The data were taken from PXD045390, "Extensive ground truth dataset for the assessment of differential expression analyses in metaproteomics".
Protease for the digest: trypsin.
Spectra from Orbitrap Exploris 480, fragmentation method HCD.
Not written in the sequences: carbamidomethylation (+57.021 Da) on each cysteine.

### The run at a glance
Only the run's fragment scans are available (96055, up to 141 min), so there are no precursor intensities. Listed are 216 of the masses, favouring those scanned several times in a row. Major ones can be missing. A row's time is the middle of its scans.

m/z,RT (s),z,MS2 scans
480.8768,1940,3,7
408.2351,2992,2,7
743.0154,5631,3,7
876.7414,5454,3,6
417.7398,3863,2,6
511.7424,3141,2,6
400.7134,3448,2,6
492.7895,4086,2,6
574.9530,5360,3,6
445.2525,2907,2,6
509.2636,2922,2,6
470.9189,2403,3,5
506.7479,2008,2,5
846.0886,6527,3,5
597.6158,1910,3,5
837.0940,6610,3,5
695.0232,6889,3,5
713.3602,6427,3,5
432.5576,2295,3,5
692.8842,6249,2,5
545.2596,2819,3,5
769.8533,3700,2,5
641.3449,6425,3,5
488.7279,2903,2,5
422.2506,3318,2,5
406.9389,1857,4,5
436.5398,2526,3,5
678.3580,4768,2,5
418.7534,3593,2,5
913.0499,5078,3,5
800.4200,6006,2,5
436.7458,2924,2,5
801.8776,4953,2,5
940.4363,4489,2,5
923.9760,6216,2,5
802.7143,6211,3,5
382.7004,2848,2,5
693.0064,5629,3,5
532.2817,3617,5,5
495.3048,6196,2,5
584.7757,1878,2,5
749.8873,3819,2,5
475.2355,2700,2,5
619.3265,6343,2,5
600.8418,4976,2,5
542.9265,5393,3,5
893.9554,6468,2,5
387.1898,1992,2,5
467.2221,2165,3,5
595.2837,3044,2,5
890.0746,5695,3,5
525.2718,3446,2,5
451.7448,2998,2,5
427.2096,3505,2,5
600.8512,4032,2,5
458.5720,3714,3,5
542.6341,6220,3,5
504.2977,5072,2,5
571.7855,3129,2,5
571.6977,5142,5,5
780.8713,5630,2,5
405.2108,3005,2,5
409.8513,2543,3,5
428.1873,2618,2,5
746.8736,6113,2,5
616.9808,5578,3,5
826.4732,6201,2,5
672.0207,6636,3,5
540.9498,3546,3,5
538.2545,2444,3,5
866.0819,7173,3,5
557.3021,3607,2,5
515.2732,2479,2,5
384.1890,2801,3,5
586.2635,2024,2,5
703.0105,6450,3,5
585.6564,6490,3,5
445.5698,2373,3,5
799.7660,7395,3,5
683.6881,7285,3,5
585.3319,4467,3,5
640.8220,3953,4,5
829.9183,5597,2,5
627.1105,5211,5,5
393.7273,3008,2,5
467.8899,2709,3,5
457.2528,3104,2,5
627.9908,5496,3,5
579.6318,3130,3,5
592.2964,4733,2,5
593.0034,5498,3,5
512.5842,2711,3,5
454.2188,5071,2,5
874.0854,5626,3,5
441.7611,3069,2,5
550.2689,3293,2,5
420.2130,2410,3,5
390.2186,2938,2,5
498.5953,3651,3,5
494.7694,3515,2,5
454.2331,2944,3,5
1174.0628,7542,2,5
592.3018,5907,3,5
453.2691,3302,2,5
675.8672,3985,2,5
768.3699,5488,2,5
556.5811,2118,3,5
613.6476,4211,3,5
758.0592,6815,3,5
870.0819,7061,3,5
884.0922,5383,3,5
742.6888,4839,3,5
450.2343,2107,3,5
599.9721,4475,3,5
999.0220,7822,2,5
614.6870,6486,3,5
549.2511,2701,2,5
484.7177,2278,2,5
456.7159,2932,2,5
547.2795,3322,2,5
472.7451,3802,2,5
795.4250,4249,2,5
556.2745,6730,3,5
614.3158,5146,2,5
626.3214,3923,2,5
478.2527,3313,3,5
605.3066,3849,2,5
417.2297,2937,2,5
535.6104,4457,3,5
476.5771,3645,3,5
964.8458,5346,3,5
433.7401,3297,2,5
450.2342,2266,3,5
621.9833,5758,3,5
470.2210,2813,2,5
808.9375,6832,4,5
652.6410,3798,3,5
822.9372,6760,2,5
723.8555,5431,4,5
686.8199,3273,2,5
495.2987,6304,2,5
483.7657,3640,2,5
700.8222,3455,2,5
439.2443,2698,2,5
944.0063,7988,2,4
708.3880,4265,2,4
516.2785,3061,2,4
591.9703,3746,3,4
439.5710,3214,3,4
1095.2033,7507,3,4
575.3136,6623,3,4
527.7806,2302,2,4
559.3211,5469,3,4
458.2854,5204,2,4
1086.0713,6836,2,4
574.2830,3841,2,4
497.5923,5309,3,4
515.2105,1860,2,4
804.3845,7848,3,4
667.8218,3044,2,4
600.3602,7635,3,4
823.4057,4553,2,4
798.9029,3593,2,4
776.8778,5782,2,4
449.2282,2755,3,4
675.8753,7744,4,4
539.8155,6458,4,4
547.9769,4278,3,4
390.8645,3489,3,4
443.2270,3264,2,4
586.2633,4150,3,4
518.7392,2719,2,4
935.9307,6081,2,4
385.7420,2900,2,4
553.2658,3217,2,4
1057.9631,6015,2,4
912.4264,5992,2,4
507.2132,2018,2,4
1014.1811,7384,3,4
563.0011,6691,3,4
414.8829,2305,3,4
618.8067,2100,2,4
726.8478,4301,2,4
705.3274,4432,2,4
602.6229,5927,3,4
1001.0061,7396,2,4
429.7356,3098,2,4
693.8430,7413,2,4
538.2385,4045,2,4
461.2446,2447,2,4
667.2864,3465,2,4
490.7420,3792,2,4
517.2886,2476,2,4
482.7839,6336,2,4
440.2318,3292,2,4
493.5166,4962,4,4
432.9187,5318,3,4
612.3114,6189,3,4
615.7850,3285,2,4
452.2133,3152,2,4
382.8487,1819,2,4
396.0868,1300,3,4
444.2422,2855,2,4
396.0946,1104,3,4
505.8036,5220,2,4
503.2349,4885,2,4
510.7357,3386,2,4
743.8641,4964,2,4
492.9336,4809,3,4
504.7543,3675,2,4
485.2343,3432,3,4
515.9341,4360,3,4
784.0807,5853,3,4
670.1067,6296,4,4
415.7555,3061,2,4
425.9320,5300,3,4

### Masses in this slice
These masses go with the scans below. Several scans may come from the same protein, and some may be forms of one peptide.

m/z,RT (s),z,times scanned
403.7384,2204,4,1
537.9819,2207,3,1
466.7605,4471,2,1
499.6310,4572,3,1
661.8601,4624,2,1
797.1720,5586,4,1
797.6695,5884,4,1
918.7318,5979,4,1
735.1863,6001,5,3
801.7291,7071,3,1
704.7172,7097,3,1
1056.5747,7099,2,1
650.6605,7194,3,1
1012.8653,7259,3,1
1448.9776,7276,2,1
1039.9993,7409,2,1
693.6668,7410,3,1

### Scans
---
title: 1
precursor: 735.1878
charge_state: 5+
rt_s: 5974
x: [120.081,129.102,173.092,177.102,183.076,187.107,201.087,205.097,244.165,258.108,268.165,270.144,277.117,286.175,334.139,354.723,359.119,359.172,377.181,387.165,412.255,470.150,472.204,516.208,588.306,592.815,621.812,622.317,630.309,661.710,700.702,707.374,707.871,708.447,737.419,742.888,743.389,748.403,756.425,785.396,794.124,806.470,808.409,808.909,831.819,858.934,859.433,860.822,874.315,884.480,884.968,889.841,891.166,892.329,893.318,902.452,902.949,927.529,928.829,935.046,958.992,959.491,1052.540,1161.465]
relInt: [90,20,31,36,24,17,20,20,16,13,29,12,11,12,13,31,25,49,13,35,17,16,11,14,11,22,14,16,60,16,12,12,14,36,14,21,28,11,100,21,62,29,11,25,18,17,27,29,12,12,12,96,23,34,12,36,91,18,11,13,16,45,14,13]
Assignments: 244.165 y2+ | 412.255 y4+ | 708.447 y7+ | 354.723 y7++ | 806.470 y17++ | 661.710 y21+++ | 737.419 y23+++ | 756.425 y24+++ | 794.124 y25+++ | 831.819 y26+++ | 860.822 y27+++ | 889.841 y28+++ | 927.529 y29+++ | 201.087 b2+ | 258.108 b3+ | 892.329 b9+ | 129.102 y1-H2O+ | 183.076 b2-H2O+ | 387.165 b4-H2O+ | 516.208 b5-H2O+ | 874.315 b9-H2O+ | 1161.465 b12-H2O+ | 173.092 a2+ | 177.102 int. GF-CO | 205.097 int. GF | 270.144 int. PAT | 277.117 int. FE | 334.139 int. GFE | 359.119 int. GDDA | 120.081 immonium F
Candidates:
#1 EAGFEGDDAISSLLGNLDGAKPARPATPAAAPAKPAPK, very likely, 90%

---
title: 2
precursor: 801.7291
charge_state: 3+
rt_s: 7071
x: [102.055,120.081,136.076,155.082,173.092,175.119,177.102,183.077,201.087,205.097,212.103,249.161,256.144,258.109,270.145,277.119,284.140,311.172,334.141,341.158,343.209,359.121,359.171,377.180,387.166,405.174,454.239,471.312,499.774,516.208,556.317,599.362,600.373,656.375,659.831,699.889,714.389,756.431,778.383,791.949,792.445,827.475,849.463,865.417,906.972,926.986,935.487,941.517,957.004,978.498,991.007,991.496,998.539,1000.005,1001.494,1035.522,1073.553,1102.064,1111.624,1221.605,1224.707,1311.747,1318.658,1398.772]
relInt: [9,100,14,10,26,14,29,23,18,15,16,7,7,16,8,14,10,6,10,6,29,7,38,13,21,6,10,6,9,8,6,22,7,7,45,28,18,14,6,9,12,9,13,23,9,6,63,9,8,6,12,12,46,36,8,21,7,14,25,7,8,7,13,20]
Assignments: 175.119 y1+ | 343.209 y3+ | 599.362 y6+ | 714.389 y7+ | 827.475 y8+ | 941.517 y9+ | 998.539 y10+ | 499.774 y10++ | 1111.624 y11+ | 556.317 y11++ | 1224.707 y12+ | 1311.747 y13+ | 656.375 y13++ | 1398.772 y14+ | 699.889 y14++ | 756.431 y15++ | 791.949 y16++ | 849.463 y17++ | 906.972 y18++ | 935.487 y19++ | 1000.005 y20++ | 1073.553 y21++ | 1102.064 y22++ | 201.087 b2+ | 258.109 b3+ | 405.174 b4+ | 991.007 y20-H2O++ | 991.496 y20-NH3++ | 183.077 b2-H2O+ | 387.166 b4-H2O+ | 516.208 b5-H2O+ | 102.055 a1+ | 173.092 a2+ | 377.180 a4+ | 177.102 int. GF-CO | 205.097 int. GF | 277.119 int. FE | 334.141 int. GFE | 359.121 int. GDDA | 120.081 immonium F | 792.445 y16++ isotope
Candidates:
#1 EAGFEGDDAISSLLGNLDGAKPAR, near certain, 99%

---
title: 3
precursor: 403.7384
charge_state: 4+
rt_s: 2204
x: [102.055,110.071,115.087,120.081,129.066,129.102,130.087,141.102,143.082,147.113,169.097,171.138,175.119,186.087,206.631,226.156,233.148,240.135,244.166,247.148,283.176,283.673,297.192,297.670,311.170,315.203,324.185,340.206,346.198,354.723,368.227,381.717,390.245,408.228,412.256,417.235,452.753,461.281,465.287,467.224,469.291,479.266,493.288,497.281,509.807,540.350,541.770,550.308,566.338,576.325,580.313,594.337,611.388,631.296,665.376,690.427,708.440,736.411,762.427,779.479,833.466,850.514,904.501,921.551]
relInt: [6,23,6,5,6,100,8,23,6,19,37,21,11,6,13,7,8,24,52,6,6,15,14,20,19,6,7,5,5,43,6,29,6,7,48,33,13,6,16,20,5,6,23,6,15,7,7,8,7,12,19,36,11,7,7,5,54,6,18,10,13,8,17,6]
Against scan 1, this peptide measures about 2059.98 Da lighter. Recurring here: scan 1's y2+, y4+, y7+ and y7++.
Assignments: 147.113 y1+ | 244.166 y2+ | 315.203 y3+ | 412.256 y4+ | 206.631 y4++ | 540.350 y5+ | 611.388 y6+ | 708.440 y7+ | 354.723 y7++ | 779.479 y8+ | 390.245 y8++ | 850.514 y9+ | 921.551 y10+ | 461.281 y10++ | 509.807 y11++ | 340.206 y11+++ | 169.097 b2+ | 493.288 b5+ | 247.148 b5++ | 594.337 b6+ | 297.670 b6++ | 346.198 b7++ | 762.427 b8+ | 381.717 b8++ | 833.466 b9+ | 417.235 b9++ | 904.501 b10+ | 452.753 b10++ | 129.102 y1-H2O+ | 130.087 y1-NH3+ | 226.156 y2-H2O+ | 297.192 y3-H2O+ | 576.325 b6-H2O+ | 408.228 b9-H2O++ | 141.102 a2+ | 566.338 a6+ | 115.087 int. AA-CO | 143.082 int. AA | 240.135 int. PAA | 311.170 int. PAAA | 368.227 int. APAK
Candidates:
#1 PARPATPAAAPAKPAPK, near certain, 99%

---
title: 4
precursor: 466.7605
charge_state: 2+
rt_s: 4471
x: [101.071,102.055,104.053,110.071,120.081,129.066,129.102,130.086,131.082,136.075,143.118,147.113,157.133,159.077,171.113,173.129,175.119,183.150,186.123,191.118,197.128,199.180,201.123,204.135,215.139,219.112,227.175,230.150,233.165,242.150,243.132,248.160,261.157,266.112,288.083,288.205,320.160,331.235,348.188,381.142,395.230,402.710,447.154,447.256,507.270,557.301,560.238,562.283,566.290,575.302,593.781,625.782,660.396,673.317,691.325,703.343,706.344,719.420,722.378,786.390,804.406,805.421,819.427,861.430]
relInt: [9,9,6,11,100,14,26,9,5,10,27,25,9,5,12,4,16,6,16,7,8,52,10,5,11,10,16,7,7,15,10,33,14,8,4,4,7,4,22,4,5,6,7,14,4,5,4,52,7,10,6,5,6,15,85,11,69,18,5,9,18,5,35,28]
Assignments: 147.113 y1+ | 331.235 y3+ | 575.302 y5+ | 706.344 y6+ | 819.427 y7+ | 227.175 b2+ | 673.317 b6+ | 129.102 y1-H2O+ | 130.086 y1-NH3+ | 199.180 a2+ | 447.154 int. MEDA | 102.055 immonium E | 104.053 immonium M
Candidates:
#1 ILMEDALK, near certain, 99%

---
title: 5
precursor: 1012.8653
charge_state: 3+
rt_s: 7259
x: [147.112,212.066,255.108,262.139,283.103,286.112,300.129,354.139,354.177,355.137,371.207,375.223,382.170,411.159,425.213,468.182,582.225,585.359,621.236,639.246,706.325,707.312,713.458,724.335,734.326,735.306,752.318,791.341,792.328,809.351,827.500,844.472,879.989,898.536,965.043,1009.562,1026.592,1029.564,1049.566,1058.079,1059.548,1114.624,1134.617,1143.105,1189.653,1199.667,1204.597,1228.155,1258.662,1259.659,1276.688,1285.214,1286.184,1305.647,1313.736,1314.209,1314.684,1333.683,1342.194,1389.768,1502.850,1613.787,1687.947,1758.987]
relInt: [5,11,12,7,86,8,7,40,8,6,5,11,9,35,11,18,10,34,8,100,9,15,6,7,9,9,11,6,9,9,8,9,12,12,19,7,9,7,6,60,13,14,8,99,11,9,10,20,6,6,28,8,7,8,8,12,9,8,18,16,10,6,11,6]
Assignments: 147.112 y1+ | 262.139 y2+ | 375.223 y3+ | 585.359 y5+ | 713.458 y6+ | 827.500 y7+ | 898.536 y8+ | 1026.592 y9+ | 1189.653 y10+ | 1276.688 y11+ | 1389.768 y12+ | 1502.850 y13+ | 1687.947 y15+ | 844.472 y15++ | 1758.987 y16+ | 879.989 y16++ | 965.043 y18++ | 1029.564 y19++ | 1058.079 y20++ | 1114.624 y21++ | 1199.667 y23++ | 212.066 b3+ | 283.103 b4+ | 354.139 b5+ | 411.159 b6+ | 468.182 b7+ | 582.225 b8+ | 639.246 b9+ | 809.351 b11+ | 1009.562 y9-NH3+ | 1259.659 y11-NH3+ | 1049.566 y20-NH3++ | 1134.617 y22-NH3++ | 621.236 b9-H2O+ | 734.326 b10-H2O+ | 735.306 b10-NH3+ | 791.341 b11-H2O+ | 792.328 b11-NH3+ | 255.108 a4+ | 286.112 int. GGNG | 300.129 int. AGGN
Candidates:
#1 GN(-nh3)GAAGGNGIGLGEGLAGQLLSYQANKPILDK, likely, 70%
#2 another sequence or form, long shot, 30%

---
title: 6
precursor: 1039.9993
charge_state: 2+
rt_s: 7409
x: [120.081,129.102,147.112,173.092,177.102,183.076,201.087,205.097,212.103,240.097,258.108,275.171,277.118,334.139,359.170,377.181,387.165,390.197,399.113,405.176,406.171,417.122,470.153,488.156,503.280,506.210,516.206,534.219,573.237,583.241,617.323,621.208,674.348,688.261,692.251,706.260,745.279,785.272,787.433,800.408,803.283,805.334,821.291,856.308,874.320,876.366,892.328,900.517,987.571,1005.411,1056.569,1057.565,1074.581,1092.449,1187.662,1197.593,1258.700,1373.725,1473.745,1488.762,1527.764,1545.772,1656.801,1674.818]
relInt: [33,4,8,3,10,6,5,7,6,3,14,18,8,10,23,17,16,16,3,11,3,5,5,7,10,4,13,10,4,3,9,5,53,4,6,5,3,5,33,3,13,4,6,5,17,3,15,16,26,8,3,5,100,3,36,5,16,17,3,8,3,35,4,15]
Against scan 2, this peptide measures about 324.18 Da lighter. The peaks in common include scan 2's b2+, b3+ and b4+. Moved by the same mass: that scan's y9+ to 617.323 (y6+ here), y10+ to 674.348 (y7+ here), y11+ to 787.433 (y8+ here), y12+ to 900.517 (y9+ here), y14+ to 1074.581 (y11+ here).
Assignments: 147.112 y1+ | 275.171 y3+ | 390.197 y4+ | 503.280 y5+ | 617.323 y6+ | 674.348 y7+ | 787.433 y8+ | 900.517 y9+ | 1074.581 y11+ | 1187.662 y12+ | 1258.700 y13+ | 1373.725 y14+ | 1488.762 y15+ | 1545.772 y16+ | 1674.818 y17+ | 201.087 b2+ | 258.108 b3+ | 405.176 b4+ | 534.219 b5+ | 706.260 b7+ | 821.291 b8+ | 892.328 b9+ | 1005.411 b10+ | 1092.449 b11+ | 129.102 y1-H2O+ | 1056.569 y11-H2O+ | 1527.764 y16-H2O+ | 1656.801 y17-H2O+ | 183.076 b2-H2O+ | 240.097 b3-H2O+ | 387.165 b4-H2O+ | 516.206 b5-H2O+ | 573.237 b6-H2O+ | 688.261 b7-H2O+ | 803.283 b8-H2O+ | 874.320 b9-H2O+ | 173.092 a2+ | 377.181 a4+ | 177.102 int. GF-CO | 205.097 int. GF | 277.118 int. FE | 334.139 int. GFE | 417.122 int. EGDD | 120.081 immonium F
Candidates:
#1 EAGFEGDDAISSLLGNLDGAK, near certain, 99%

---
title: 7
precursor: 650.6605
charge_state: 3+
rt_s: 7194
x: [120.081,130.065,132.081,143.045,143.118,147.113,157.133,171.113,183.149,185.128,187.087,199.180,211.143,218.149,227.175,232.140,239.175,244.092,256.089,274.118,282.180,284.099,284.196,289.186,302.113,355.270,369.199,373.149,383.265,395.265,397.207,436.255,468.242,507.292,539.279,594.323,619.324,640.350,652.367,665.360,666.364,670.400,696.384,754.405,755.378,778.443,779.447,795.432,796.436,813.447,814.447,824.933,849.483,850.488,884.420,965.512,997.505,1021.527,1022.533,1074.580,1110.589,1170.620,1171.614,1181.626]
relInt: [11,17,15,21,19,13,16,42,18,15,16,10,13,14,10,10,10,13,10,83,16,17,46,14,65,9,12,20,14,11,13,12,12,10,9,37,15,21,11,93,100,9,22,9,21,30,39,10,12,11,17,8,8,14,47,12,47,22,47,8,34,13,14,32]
Assignments: 232.140 y2+ | 369.199 y3+ | 640.350 y6+ | 755.378 y7+ | 884.420 y8+ | 997.505 y9+ | 1110.589 y10+ | 1181.626 y11+ | 696.384 y13++ | 824.933 y16++ | 302.113 b2+ | 373.149 b3+ | 284.099 b2-H2O+ | 274.118 a2+ | 282.180 int. PIA | 395.265 int. PIAL | 397.207 int. ADPI
Candidates:
#1 DWAADPIALIEDGTIHGR, near certain, 99%
Probably mixed in: VALVTGGASGIGDAIASAFAAK [z=3] - 147.113 y1+ | 171.113 b2+ | 218.149 y2+ | 284.196 b3+ | 289.186 y3+ | 383.265 b4+ | 436.255 y4+ | 507.292 y5+ | 594.323 y6+ | 665.360 y7+ | 778.443 y8+ | 813.447 b10+ | 849.483 y9+ | 1021.527 y11+

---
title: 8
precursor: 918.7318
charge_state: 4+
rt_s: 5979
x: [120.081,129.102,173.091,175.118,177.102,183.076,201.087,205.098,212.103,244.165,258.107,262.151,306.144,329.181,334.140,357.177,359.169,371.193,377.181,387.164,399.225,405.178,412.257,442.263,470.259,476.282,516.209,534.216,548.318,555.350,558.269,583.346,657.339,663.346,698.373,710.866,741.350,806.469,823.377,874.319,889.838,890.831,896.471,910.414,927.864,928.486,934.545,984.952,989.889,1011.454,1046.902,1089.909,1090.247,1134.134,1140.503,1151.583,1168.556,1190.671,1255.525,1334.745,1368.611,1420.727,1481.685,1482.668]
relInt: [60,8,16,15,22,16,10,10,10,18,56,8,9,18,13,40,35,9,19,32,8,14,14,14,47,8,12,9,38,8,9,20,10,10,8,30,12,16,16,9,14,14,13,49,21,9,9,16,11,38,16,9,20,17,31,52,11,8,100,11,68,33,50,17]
The same neutral mass as scan 1, in a different charge state and at about the same time. Shared peaks include scan 1's b2+, b3+, y2+, y4+, y17++ and y28+++.
Assignments: 244.165 y2+ | 412.257 y4+ | 1190.671 y13+ | 806.469 y17++ | 934.545 y20++ | 1134.134 y24++ | 889.838 y28+++ | 1046.902 y33+++ | 1089.909 y34+++ | 201.087 b2+ | 258.107 b3+ | 405.178 b4+ | 534.216 b5+ | 129.102 y1-H2O+ | 183.076 b2-H2O+ | 387.164 b4-H2O+ | 516.209 b5-H2O+ | 874.319 b9-H2O+ | 173.091 a2+ | 377.181 a4+ | 334.140 int. GFE | 120.081 immonium F | 1090.247 y34+++ isotope
Candidates:
#1 EAGFEGDDAISSLLGNLDGAKPARPATPAAAPAKPAPK, very likely, 90%
Probably mixed in: ADAVLLDETSCDPLYR [z=2] - 175.118 y1+ | 357.177 b4+ | 470.259 b5+ | 548.318 y4+ | 583.346 b6+ | 663.346 y5+ | 698.373 b7+ | 823.377 y6+ | 910.414 y7+ | 1011.454 y8+ | 1140.503 y9+ | 1255.525 y10+ | 1368.611 y11+ | 1481.685 y12+

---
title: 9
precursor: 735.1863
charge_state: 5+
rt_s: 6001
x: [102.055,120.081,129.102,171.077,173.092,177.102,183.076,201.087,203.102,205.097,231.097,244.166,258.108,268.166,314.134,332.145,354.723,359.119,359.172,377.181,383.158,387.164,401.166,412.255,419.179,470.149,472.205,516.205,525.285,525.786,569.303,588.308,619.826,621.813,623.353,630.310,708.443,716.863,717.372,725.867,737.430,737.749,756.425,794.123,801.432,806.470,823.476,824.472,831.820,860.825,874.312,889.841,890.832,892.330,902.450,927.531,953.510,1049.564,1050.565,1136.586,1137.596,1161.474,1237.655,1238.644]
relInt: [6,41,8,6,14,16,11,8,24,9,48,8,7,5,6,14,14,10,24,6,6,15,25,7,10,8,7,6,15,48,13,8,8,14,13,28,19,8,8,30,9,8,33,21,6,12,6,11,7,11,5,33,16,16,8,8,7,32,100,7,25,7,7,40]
The same neutral mass as scan 8, in a different charge state and at about the same time. Shared peaks include scan 8's b2+, b3+, y2+, y4+, y17++ and y28+++.
Assignments: 244.166 y2+ | 412.255 y4+ | 708.443 y7+ | 354.723 y7++ | 806.470 y17++ | 756.425 y24+++ | 794.123 y25+++ | 831.820 y26+++ | 860.825 y27+++ | 889.841 y28+++ | 927.531 y29+++ | 201.087 b2+ | 258.108 b3+ | 892.330 b9+ | 129.102 y1-H2O+ | 183.076 b2-H2O+ | 387.164 b4-H2O+ | 516.205 b5-H2O+ | 874.312 b9-H2O+ | 1161.474 b12-H2O+ | 102.055 a1+ | 173.092 a2+ | 359.119 int. GDDA | 120.081 immonium F
Candidates:
#1 EAGFEGDDAISSLLGNLDGAKPARPATPAAAPAKPAPK, very likely, 90%
Probably mixed in: TETSPESITSLFR [z=2] - 231.097 b2+ | 332.145 b3+ | 419.179 b4+ | 623.353 y5+ | 1049.564 y9+

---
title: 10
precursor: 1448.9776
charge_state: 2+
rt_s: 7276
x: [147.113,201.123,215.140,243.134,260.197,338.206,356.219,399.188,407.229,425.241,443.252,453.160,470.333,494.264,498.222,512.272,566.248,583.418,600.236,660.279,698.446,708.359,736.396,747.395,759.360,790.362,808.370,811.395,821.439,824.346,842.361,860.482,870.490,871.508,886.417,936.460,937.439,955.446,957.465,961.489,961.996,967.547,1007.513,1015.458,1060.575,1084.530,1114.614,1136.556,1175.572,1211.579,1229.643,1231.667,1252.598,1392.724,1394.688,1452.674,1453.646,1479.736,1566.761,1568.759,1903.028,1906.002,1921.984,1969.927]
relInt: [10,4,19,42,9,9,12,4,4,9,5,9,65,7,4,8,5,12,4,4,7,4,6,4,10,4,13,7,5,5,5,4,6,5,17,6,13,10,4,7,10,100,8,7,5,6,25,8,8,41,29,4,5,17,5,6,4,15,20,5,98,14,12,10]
Assignments: -
Candidates: not identified

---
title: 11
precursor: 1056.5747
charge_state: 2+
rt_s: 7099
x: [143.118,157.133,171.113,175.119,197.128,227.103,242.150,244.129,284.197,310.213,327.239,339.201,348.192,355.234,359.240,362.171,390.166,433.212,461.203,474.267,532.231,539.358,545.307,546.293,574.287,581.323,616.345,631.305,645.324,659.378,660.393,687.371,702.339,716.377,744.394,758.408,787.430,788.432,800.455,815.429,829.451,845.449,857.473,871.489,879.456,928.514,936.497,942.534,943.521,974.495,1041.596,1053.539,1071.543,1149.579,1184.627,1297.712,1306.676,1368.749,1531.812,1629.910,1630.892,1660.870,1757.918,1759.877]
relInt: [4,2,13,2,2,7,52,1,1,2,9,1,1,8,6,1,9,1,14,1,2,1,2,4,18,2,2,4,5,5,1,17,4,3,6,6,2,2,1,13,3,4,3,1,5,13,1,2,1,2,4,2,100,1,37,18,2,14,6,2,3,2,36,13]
Assignments: 175.119 y1+ | 359.240 y3+ | 474.267 y4+ | 545.307 y5+ | 616.345 y6+ | 788.432 y8+ | 845.449 y9+ | 974.495 y10+ | 1071.543 y11+ | 1184.627 y12+ | 1297.712 y13+ | 1368.749 y14+ | 1531.812 y15+ | 1757.918 y17+ | 879.456 y17++ | 171.113 b2+ | 242.150 b3+ | 355.234 b4+ | 744.394 b7+ | 815.429 b8+ | 928.514 b9+ | 1041.596 b10+ | 1053.539 y11-H2O+ | 143.118 a2+ | 327.239 a4+ | 787.430 a8+ | 227.103 int. PE | 244.129 int. TAA | 284.197 int. VAL | 348.192 int. YAI | 390.166 int. PEY | 461.203 int. PEYA | 574.287 int. PEYAI | 687.371 int. PEYAIL
Candidates:
#1 AVALPEYAILPEGTAAADALR, near certain, 99%

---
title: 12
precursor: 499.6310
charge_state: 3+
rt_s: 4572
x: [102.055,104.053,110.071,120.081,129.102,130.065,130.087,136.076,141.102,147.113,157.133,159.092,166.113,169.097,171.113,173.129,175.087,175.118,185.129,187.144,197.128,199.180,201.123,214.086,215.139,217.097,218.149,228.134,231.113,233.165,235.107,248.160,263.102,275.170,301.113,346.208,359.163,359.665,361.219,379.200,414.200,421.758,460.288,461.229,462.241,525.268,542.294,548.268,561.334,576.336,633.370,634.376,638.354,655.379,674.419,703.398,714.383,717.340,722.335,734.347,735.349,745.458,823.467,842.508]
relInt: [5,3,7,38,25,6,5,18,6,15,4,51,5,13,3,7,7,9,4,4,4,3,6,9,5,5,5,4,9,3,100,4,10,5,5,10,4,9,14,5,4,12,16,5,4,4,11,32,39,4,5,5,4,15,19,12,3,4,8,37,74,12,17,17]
Assignments: 175.118 y1+ | 361.219 y3+ | 460.288 y4+ | 561.334 y5+ | 674.419 y6+ | 745.458 y7+ | 842.508 y8+ | 421.758 y8++ | 542.294 b5+ | 655.379 b6+ | 823.467 b8+ | 525.268 b5-NH3+ | 638.354 b6-NH3+ | 301.113 int. DAN | 414.200 int. DANI
Candidates:
#1 LKDANIPAITVSVR, near certain, 99%

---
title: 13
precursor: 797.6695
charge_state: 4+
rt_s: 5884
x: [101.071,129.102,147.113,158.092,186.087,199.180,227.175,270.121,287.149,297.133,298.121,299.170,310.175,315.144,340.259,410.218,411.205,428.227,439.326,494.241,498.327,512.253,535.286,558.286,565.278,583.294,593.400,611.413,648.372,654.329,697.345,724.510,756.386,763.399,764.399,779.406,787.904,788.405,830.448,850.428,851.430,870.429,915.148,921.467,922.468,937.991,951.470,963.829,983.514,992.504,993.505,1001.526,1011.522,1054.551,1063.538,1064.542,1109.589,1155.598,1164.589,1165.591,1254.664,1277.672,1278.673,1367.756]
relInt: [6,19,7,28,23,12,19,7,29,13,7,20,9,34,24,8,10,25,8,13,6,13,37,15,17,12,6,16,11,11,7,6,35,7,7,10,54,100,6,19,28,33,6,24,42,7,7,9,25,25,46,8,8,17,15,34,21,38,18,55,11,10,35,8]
Assignments: 937.991 y16++ | 1011.522 y17++ | 1109.589 y19++ | 186.087 b2+ | 299.170 b3+ | 158.092 a2+ | 101.071 immonium Q
Candidates:
#1 NALEQN(deam)GLKPVFTDTYRPGQEQQIALVR picked at isotope +1, toss-up, 55%
#2 another sequence or form, toss-up, 45%

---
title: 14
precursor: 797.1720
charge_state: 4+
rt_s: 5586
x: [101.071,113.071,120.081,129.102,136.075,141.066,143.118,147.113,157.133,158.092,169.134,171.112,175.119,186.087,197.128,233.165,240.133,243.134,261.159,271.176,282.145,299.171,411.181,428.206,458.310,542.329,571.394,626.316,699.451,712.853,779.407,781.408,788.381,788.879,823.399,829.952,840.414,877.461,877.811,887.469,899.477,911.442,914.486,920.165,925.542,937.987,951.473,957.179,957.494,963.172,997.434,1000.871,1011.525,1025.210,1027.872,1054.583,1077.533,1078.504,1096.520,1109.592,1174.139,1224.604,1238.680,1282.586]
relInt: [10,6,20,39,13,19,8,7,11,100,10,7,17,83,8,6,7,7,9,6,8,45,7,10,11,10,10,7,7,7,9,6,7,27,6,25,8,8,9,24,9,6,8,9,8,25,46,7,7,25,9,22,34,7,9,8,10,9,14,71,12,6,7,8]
Assignments: 175.119 y1+ | 458.310 y4+ | 571.394 y5+ | 699.451 y6+ | 1238.680 y11+ | 829.952 y14++ | 887.469 y15++ | 937.987 y16++ | 1011.525 y17++ | 1109.592 y19++ | 877.461 y23+++ | 920.165 y24+++ | 963.172 y25+++ | 1000.871 y26+++ | 186.087 b2+ | 299.171 b3+ | 428.206 b4+ | 840.414 b8+ | 282.145 b3-NH3+ | 411.181 b4-NH3+ | 823.399 b8-NH3+ | 951.473 b9-NH3+ | 158.092 a2+ | 271.176 a3+ | 143.118 int. GL-CO | 169.134 int. PV-CO | 171.112 int. GL | 197.128 int. PV | 243.134 int. LE | 101.071 immonium Q | 120.081 immonium F | 136.075 immonium Y
Candidates:
#1 NALEQNGLKPVFTDTYRPGQEQQIALVR, near certain, 99%

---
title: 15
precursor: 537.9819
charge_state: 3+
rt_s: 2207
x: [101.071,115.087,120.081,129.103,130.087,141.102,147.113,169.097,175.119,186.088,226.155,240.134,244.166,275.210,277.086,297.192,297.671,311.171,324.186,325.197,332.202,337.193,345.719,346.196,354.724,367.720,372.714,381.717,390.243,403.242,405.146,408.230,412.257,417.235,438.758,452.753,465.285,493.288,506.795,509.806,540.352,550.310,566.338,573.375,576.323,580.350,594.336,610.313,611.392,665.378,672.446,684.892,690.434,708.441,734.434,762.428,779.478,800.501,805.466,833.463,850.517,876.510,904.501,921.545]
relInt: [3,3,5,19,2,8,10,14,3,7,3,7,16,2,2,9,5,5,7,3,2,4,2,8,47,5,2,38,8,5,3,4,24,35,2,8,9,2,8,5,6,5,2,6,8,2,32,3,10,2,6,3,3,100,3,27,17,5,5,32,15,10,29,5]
The same neutral mass as scan 3, at another charge and at about the same time. The peaks in common include scan 3's y6+, y7+, y7++, y8+, y8++, y9+, y10+ and y11++.
Assignments: 147.113 y1+ | 244.166 y2+ | 412.257 y4+ | 540.352 y5+ | 611.392 y6+ | 708.441 y7+ | 354.724 y7++ | 779.478 y8+ | 390.243 y8++ | 850.517 y9+ | 921.545 y10+ | 509.806 y11++ | 169.097 b2+ | 325.197 b3+ | 493.288 b5+ | 594.336 b6+ | 297.671 b6++ | 346.196 b7++ | 762.428 b8+ | 381.717 b8++ | 833.463 b9+ | 417.235 b9++ | 904.501 b10+ | 452.753 b10++ | 684.892 b15++ | 129.103 y1-H2O+ | 130.087 y1-NH3+ | 226.155 y2-H2O+ | 297.192 y3-H2O+ | 576.323 b6-H2O+ | 337.193 b7-H2O++ | 372.714 b8-H2O++ | 408.230 b9-H2O++ | 141.102 a2+ | 566.338 a6+ | 734.434 a8+ | 805.466 a9+ | 876.510 a10+ | 240.134 int. PAA | 311.171 int. PAAA | 465.285 int. PAKPA
Candidates:
#1 PARPATPAAAPAKPAPK, near certain, 99%

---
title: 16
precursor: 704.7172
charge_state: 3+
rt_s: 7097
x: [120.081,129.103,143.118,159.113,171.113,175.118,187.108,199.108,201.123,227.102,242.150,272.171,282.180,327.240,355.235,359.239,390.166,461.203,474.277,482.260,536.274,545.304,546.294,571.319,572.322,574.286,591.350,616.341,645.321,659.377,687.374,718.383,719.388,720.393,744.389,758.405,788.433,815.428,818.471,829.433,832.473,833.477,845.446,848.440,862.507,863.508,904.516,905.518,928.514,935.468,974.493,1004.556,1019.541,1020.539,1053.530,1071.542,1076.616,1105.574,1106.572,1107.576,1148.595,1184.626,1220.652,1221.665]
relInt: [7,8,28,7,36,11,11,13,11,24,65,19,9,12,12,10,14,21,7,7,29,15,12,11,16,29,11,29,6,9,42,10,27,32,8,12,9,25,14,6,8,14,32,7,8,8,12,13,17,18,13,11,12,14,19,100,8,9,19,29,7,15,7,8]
Same neutral mass as scan 11, in a different charge state and at about the same time. Shared peaks include that scan's y3+, y5+, y6+, y8+, y9+, y10+, y11+ and y12+.
Assignments: 175.118 y1+ | 359.239 y3+ | 545.304 y5+ | 616.341 y6+ | 687.374 y7+ | 788.433 y8+ | 845.446 y9+ | 974.493 y10+ | 1071.542 y11+ | 536.274 y11++ | 1184.626 y12+ | 171.113 b2+ | 242.150 b3+ | 355.235 b4+ | 744.389 b7+ | 815.428 b8+ | 928.514 b9+ | 1053.530 y11-H2O+ | 143.118 a2+ | 327.240 a4+ | 199.108 int. PE-CO | 227.102 int. PE | 282.180 int. ALP | 390.166 int. PEY | 461.203 int. PEYA | 574.286 int. PEYAI
Candidates:
#1 AVALPEYAILPEGTAAADALR, near certain, 99%

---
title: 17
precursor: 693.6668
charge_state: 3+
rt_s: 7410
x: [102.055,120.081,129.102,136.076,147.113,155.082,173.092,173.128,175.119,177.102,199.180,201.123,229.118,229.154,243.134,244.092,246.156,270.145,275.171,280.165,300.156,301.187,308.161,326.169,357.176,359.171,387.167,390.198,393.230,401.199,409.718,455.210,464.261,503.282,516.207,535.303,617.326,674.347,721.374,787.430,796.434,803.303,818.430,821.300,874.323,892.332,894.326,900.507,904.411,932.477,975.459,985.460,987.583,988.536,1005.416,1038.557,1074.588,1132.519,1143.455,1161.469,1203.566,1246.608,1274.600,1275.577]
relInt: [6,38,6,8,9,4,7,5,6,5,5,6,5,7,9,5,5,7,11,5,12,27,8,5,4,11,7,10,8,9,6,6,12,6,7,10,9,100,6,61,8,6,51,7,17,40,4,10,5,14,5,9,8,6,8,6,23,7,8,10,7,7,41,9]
The same neutral mass as scan 6, in a different charge state and at about the same time. The peaks in common include scan 6's y3+, y4+, y5+, y6+, y7+, y8+, y9+ and y11+.
Assignments: 147.113 y1+ | 275.171 y3+ | 390.198 y4+ | 503.282 y5+ | 617.326 y6+ | 674.347 y7+ | 787.430 y8+ | 900.507 y9+ | 1074.588 y11+ | 821.300 b8+ | 892.332 b9+ | 1005.416 b10+ | 129.102 y1-H2O+ | 201.123 y2-NH3+ | 387.167 b4-H2O+ | 516.207 b5-H2O+ | 874.323 b9-H2O+ | 1161.469 b12-H2O+ | 102.055 a1+ | 173.092 a2+ | 229.118 int. LD | 244.092 int. DGA | 300.156 int. DAI | 357.176 int. LDGA | 120.081 immonium F
Candidates:
#1 EAGFEGDDAISSLLGNLDGAK, near certain, 99%

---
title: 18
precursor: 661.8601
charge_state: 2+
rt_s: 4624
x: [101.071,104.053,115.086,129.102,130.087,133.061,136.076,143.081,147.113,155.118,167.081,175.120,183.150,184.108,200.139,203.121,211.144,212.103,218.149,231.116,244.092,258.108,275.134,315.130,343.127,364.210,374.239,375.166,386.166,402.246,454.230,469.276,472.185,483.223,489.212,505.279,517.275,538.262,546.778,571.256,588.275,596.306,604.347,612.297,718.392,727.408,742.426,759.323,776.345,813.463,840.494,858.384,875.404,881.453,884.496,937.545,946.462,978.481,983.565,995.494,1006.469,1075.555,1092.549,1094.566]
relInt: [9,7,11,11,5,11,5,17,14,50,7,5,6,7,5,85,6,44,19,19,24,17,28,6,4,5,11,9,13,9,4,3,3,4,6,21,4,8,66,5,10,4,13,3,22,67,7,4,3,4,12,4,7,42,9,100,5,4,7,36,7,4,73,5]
Assignments: 175.120 y1+ | 402.246 y4+ | 517.275 y5+ | 727.408 y7+ | 364.210 y7++ | 840.494 y8+ | 937.545 y9+ | 469.276 y9++ | 143.081 b2+ | 258.108 b3+ | 386.166 b4+ | 483.223 b5+ | 596.306 b6+ | 115.086 a2+ | 244.092 int. DAG | 315.130 int. ADQ | 454.230 int. DQPL | 101.071 immonium Q
Candidates:
#1 AADQPLPLDAGVR, near certain, 99%
Probably mixed in: VMPNYNVMGVAK [z=2] - 147.113 y1+ | 218.149 y2+ | 231.116 b2+ | 374.239 y4+ | 505.279 y5+ | 604.347 y6+ | 718.392 y7+ | 881.453 y8+ | 995.494 y9+ | 1092.549 y10+

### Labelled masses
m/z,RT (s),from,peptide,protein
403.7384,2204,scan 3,PARPATPAAAPAKPAPK,Conserved hypothetical exported protein (Q1MDA7)
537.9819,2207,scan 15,PARPATPAAAPAKPAPK,Conserved hypothetical exported protein (Q1MDA7)
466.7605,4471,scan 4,ILMEDALK,Solute-binding component of ABC transporter (Q1MG38)
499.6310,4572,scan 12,LKDANIPAITVSVR,Solute-binding component of ABC transporter (Q1MG38)
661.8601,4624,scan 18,AADQPLPLDAGVR,Solute-binding component of ABC transporter (Q1MG38)
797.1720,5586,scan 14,NALEQNGLKPVFTDTYRPGQEQQIALVR,Solute-binding component of ABC transporter (Q1MG38)
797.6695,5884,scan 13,NALEQN(deam)GLKPVFTDTYRPGQEQQIALVR picked at isotope +1 (uncertain),"Solute-binding component of ABC transporter (Q1MG38), if the peptide is right"
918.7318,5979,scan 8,EAGFEGDDAISSLLGNLDGAKPARPATPAAAPAKPAPK,Conserved hypothetical exported protein (Q1MDA7)
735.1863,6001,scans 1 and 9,EAGFEGDDAISSLLGNLDGAKPARPATPAAAPAKPAPK,Conserved hypothetical exported protein (Q1MDA7)
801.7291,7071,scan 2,EAGFEGDDAISSLLGNLDGAKPAR,Conserved hypothetical exported protein (Q1MDA7)
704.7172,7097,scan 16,AVALPEYAILPEGTAAADALR,Solute-binding component of ABC transporter (Q1MG38)
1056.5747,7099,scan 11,AVALPEYAILPEGTAAADALR,Solute-binding component of ABC transporter (Q1MG38)
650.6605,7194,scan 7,DWAADPIALIEDGTIHGR,Solute-binding component of ABC transporter (Q1MG38)
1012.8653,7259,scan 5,GN(-nh3)GAAGGNGIGLGEGLAGQLLSYQANKPILDK (uncertain),"Conserved hypothetical exported protein (Q1MDA7), if the peptide is right"
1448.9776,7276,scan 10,unknown,-
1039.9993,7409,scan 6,EAGFEGDDAISSLLGNLDGAK,Conserved hypothetical exported protein (Q1MDA7)
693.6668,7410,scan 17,EAGFEGDDAISSLLGNLDGAK,Conserved hypothetical exported protein (Q1MDA7)

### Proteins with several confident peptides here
- Scans 1, 2, 3, 6, 8, 9, 15 and 17: 4 peptides of Conserved hypothetical exported protein (RL3581, Q1MDA7, Rhizobium johnstonii). These scans cover residues 528-565 of its 567 residues. Scan 5 may belong here too.
- Scans 4, 7, 11, 12, 14, 16 and 18: 6 peptides of Solute-binding component of ABC transporter (RL2597, Q1MG38, Rhizobium johnstonii). These scans cover residues 102-115, 118-125, 151-168, 176-203 and 246-279 of its 360 residues. Scan 13 may belong here too.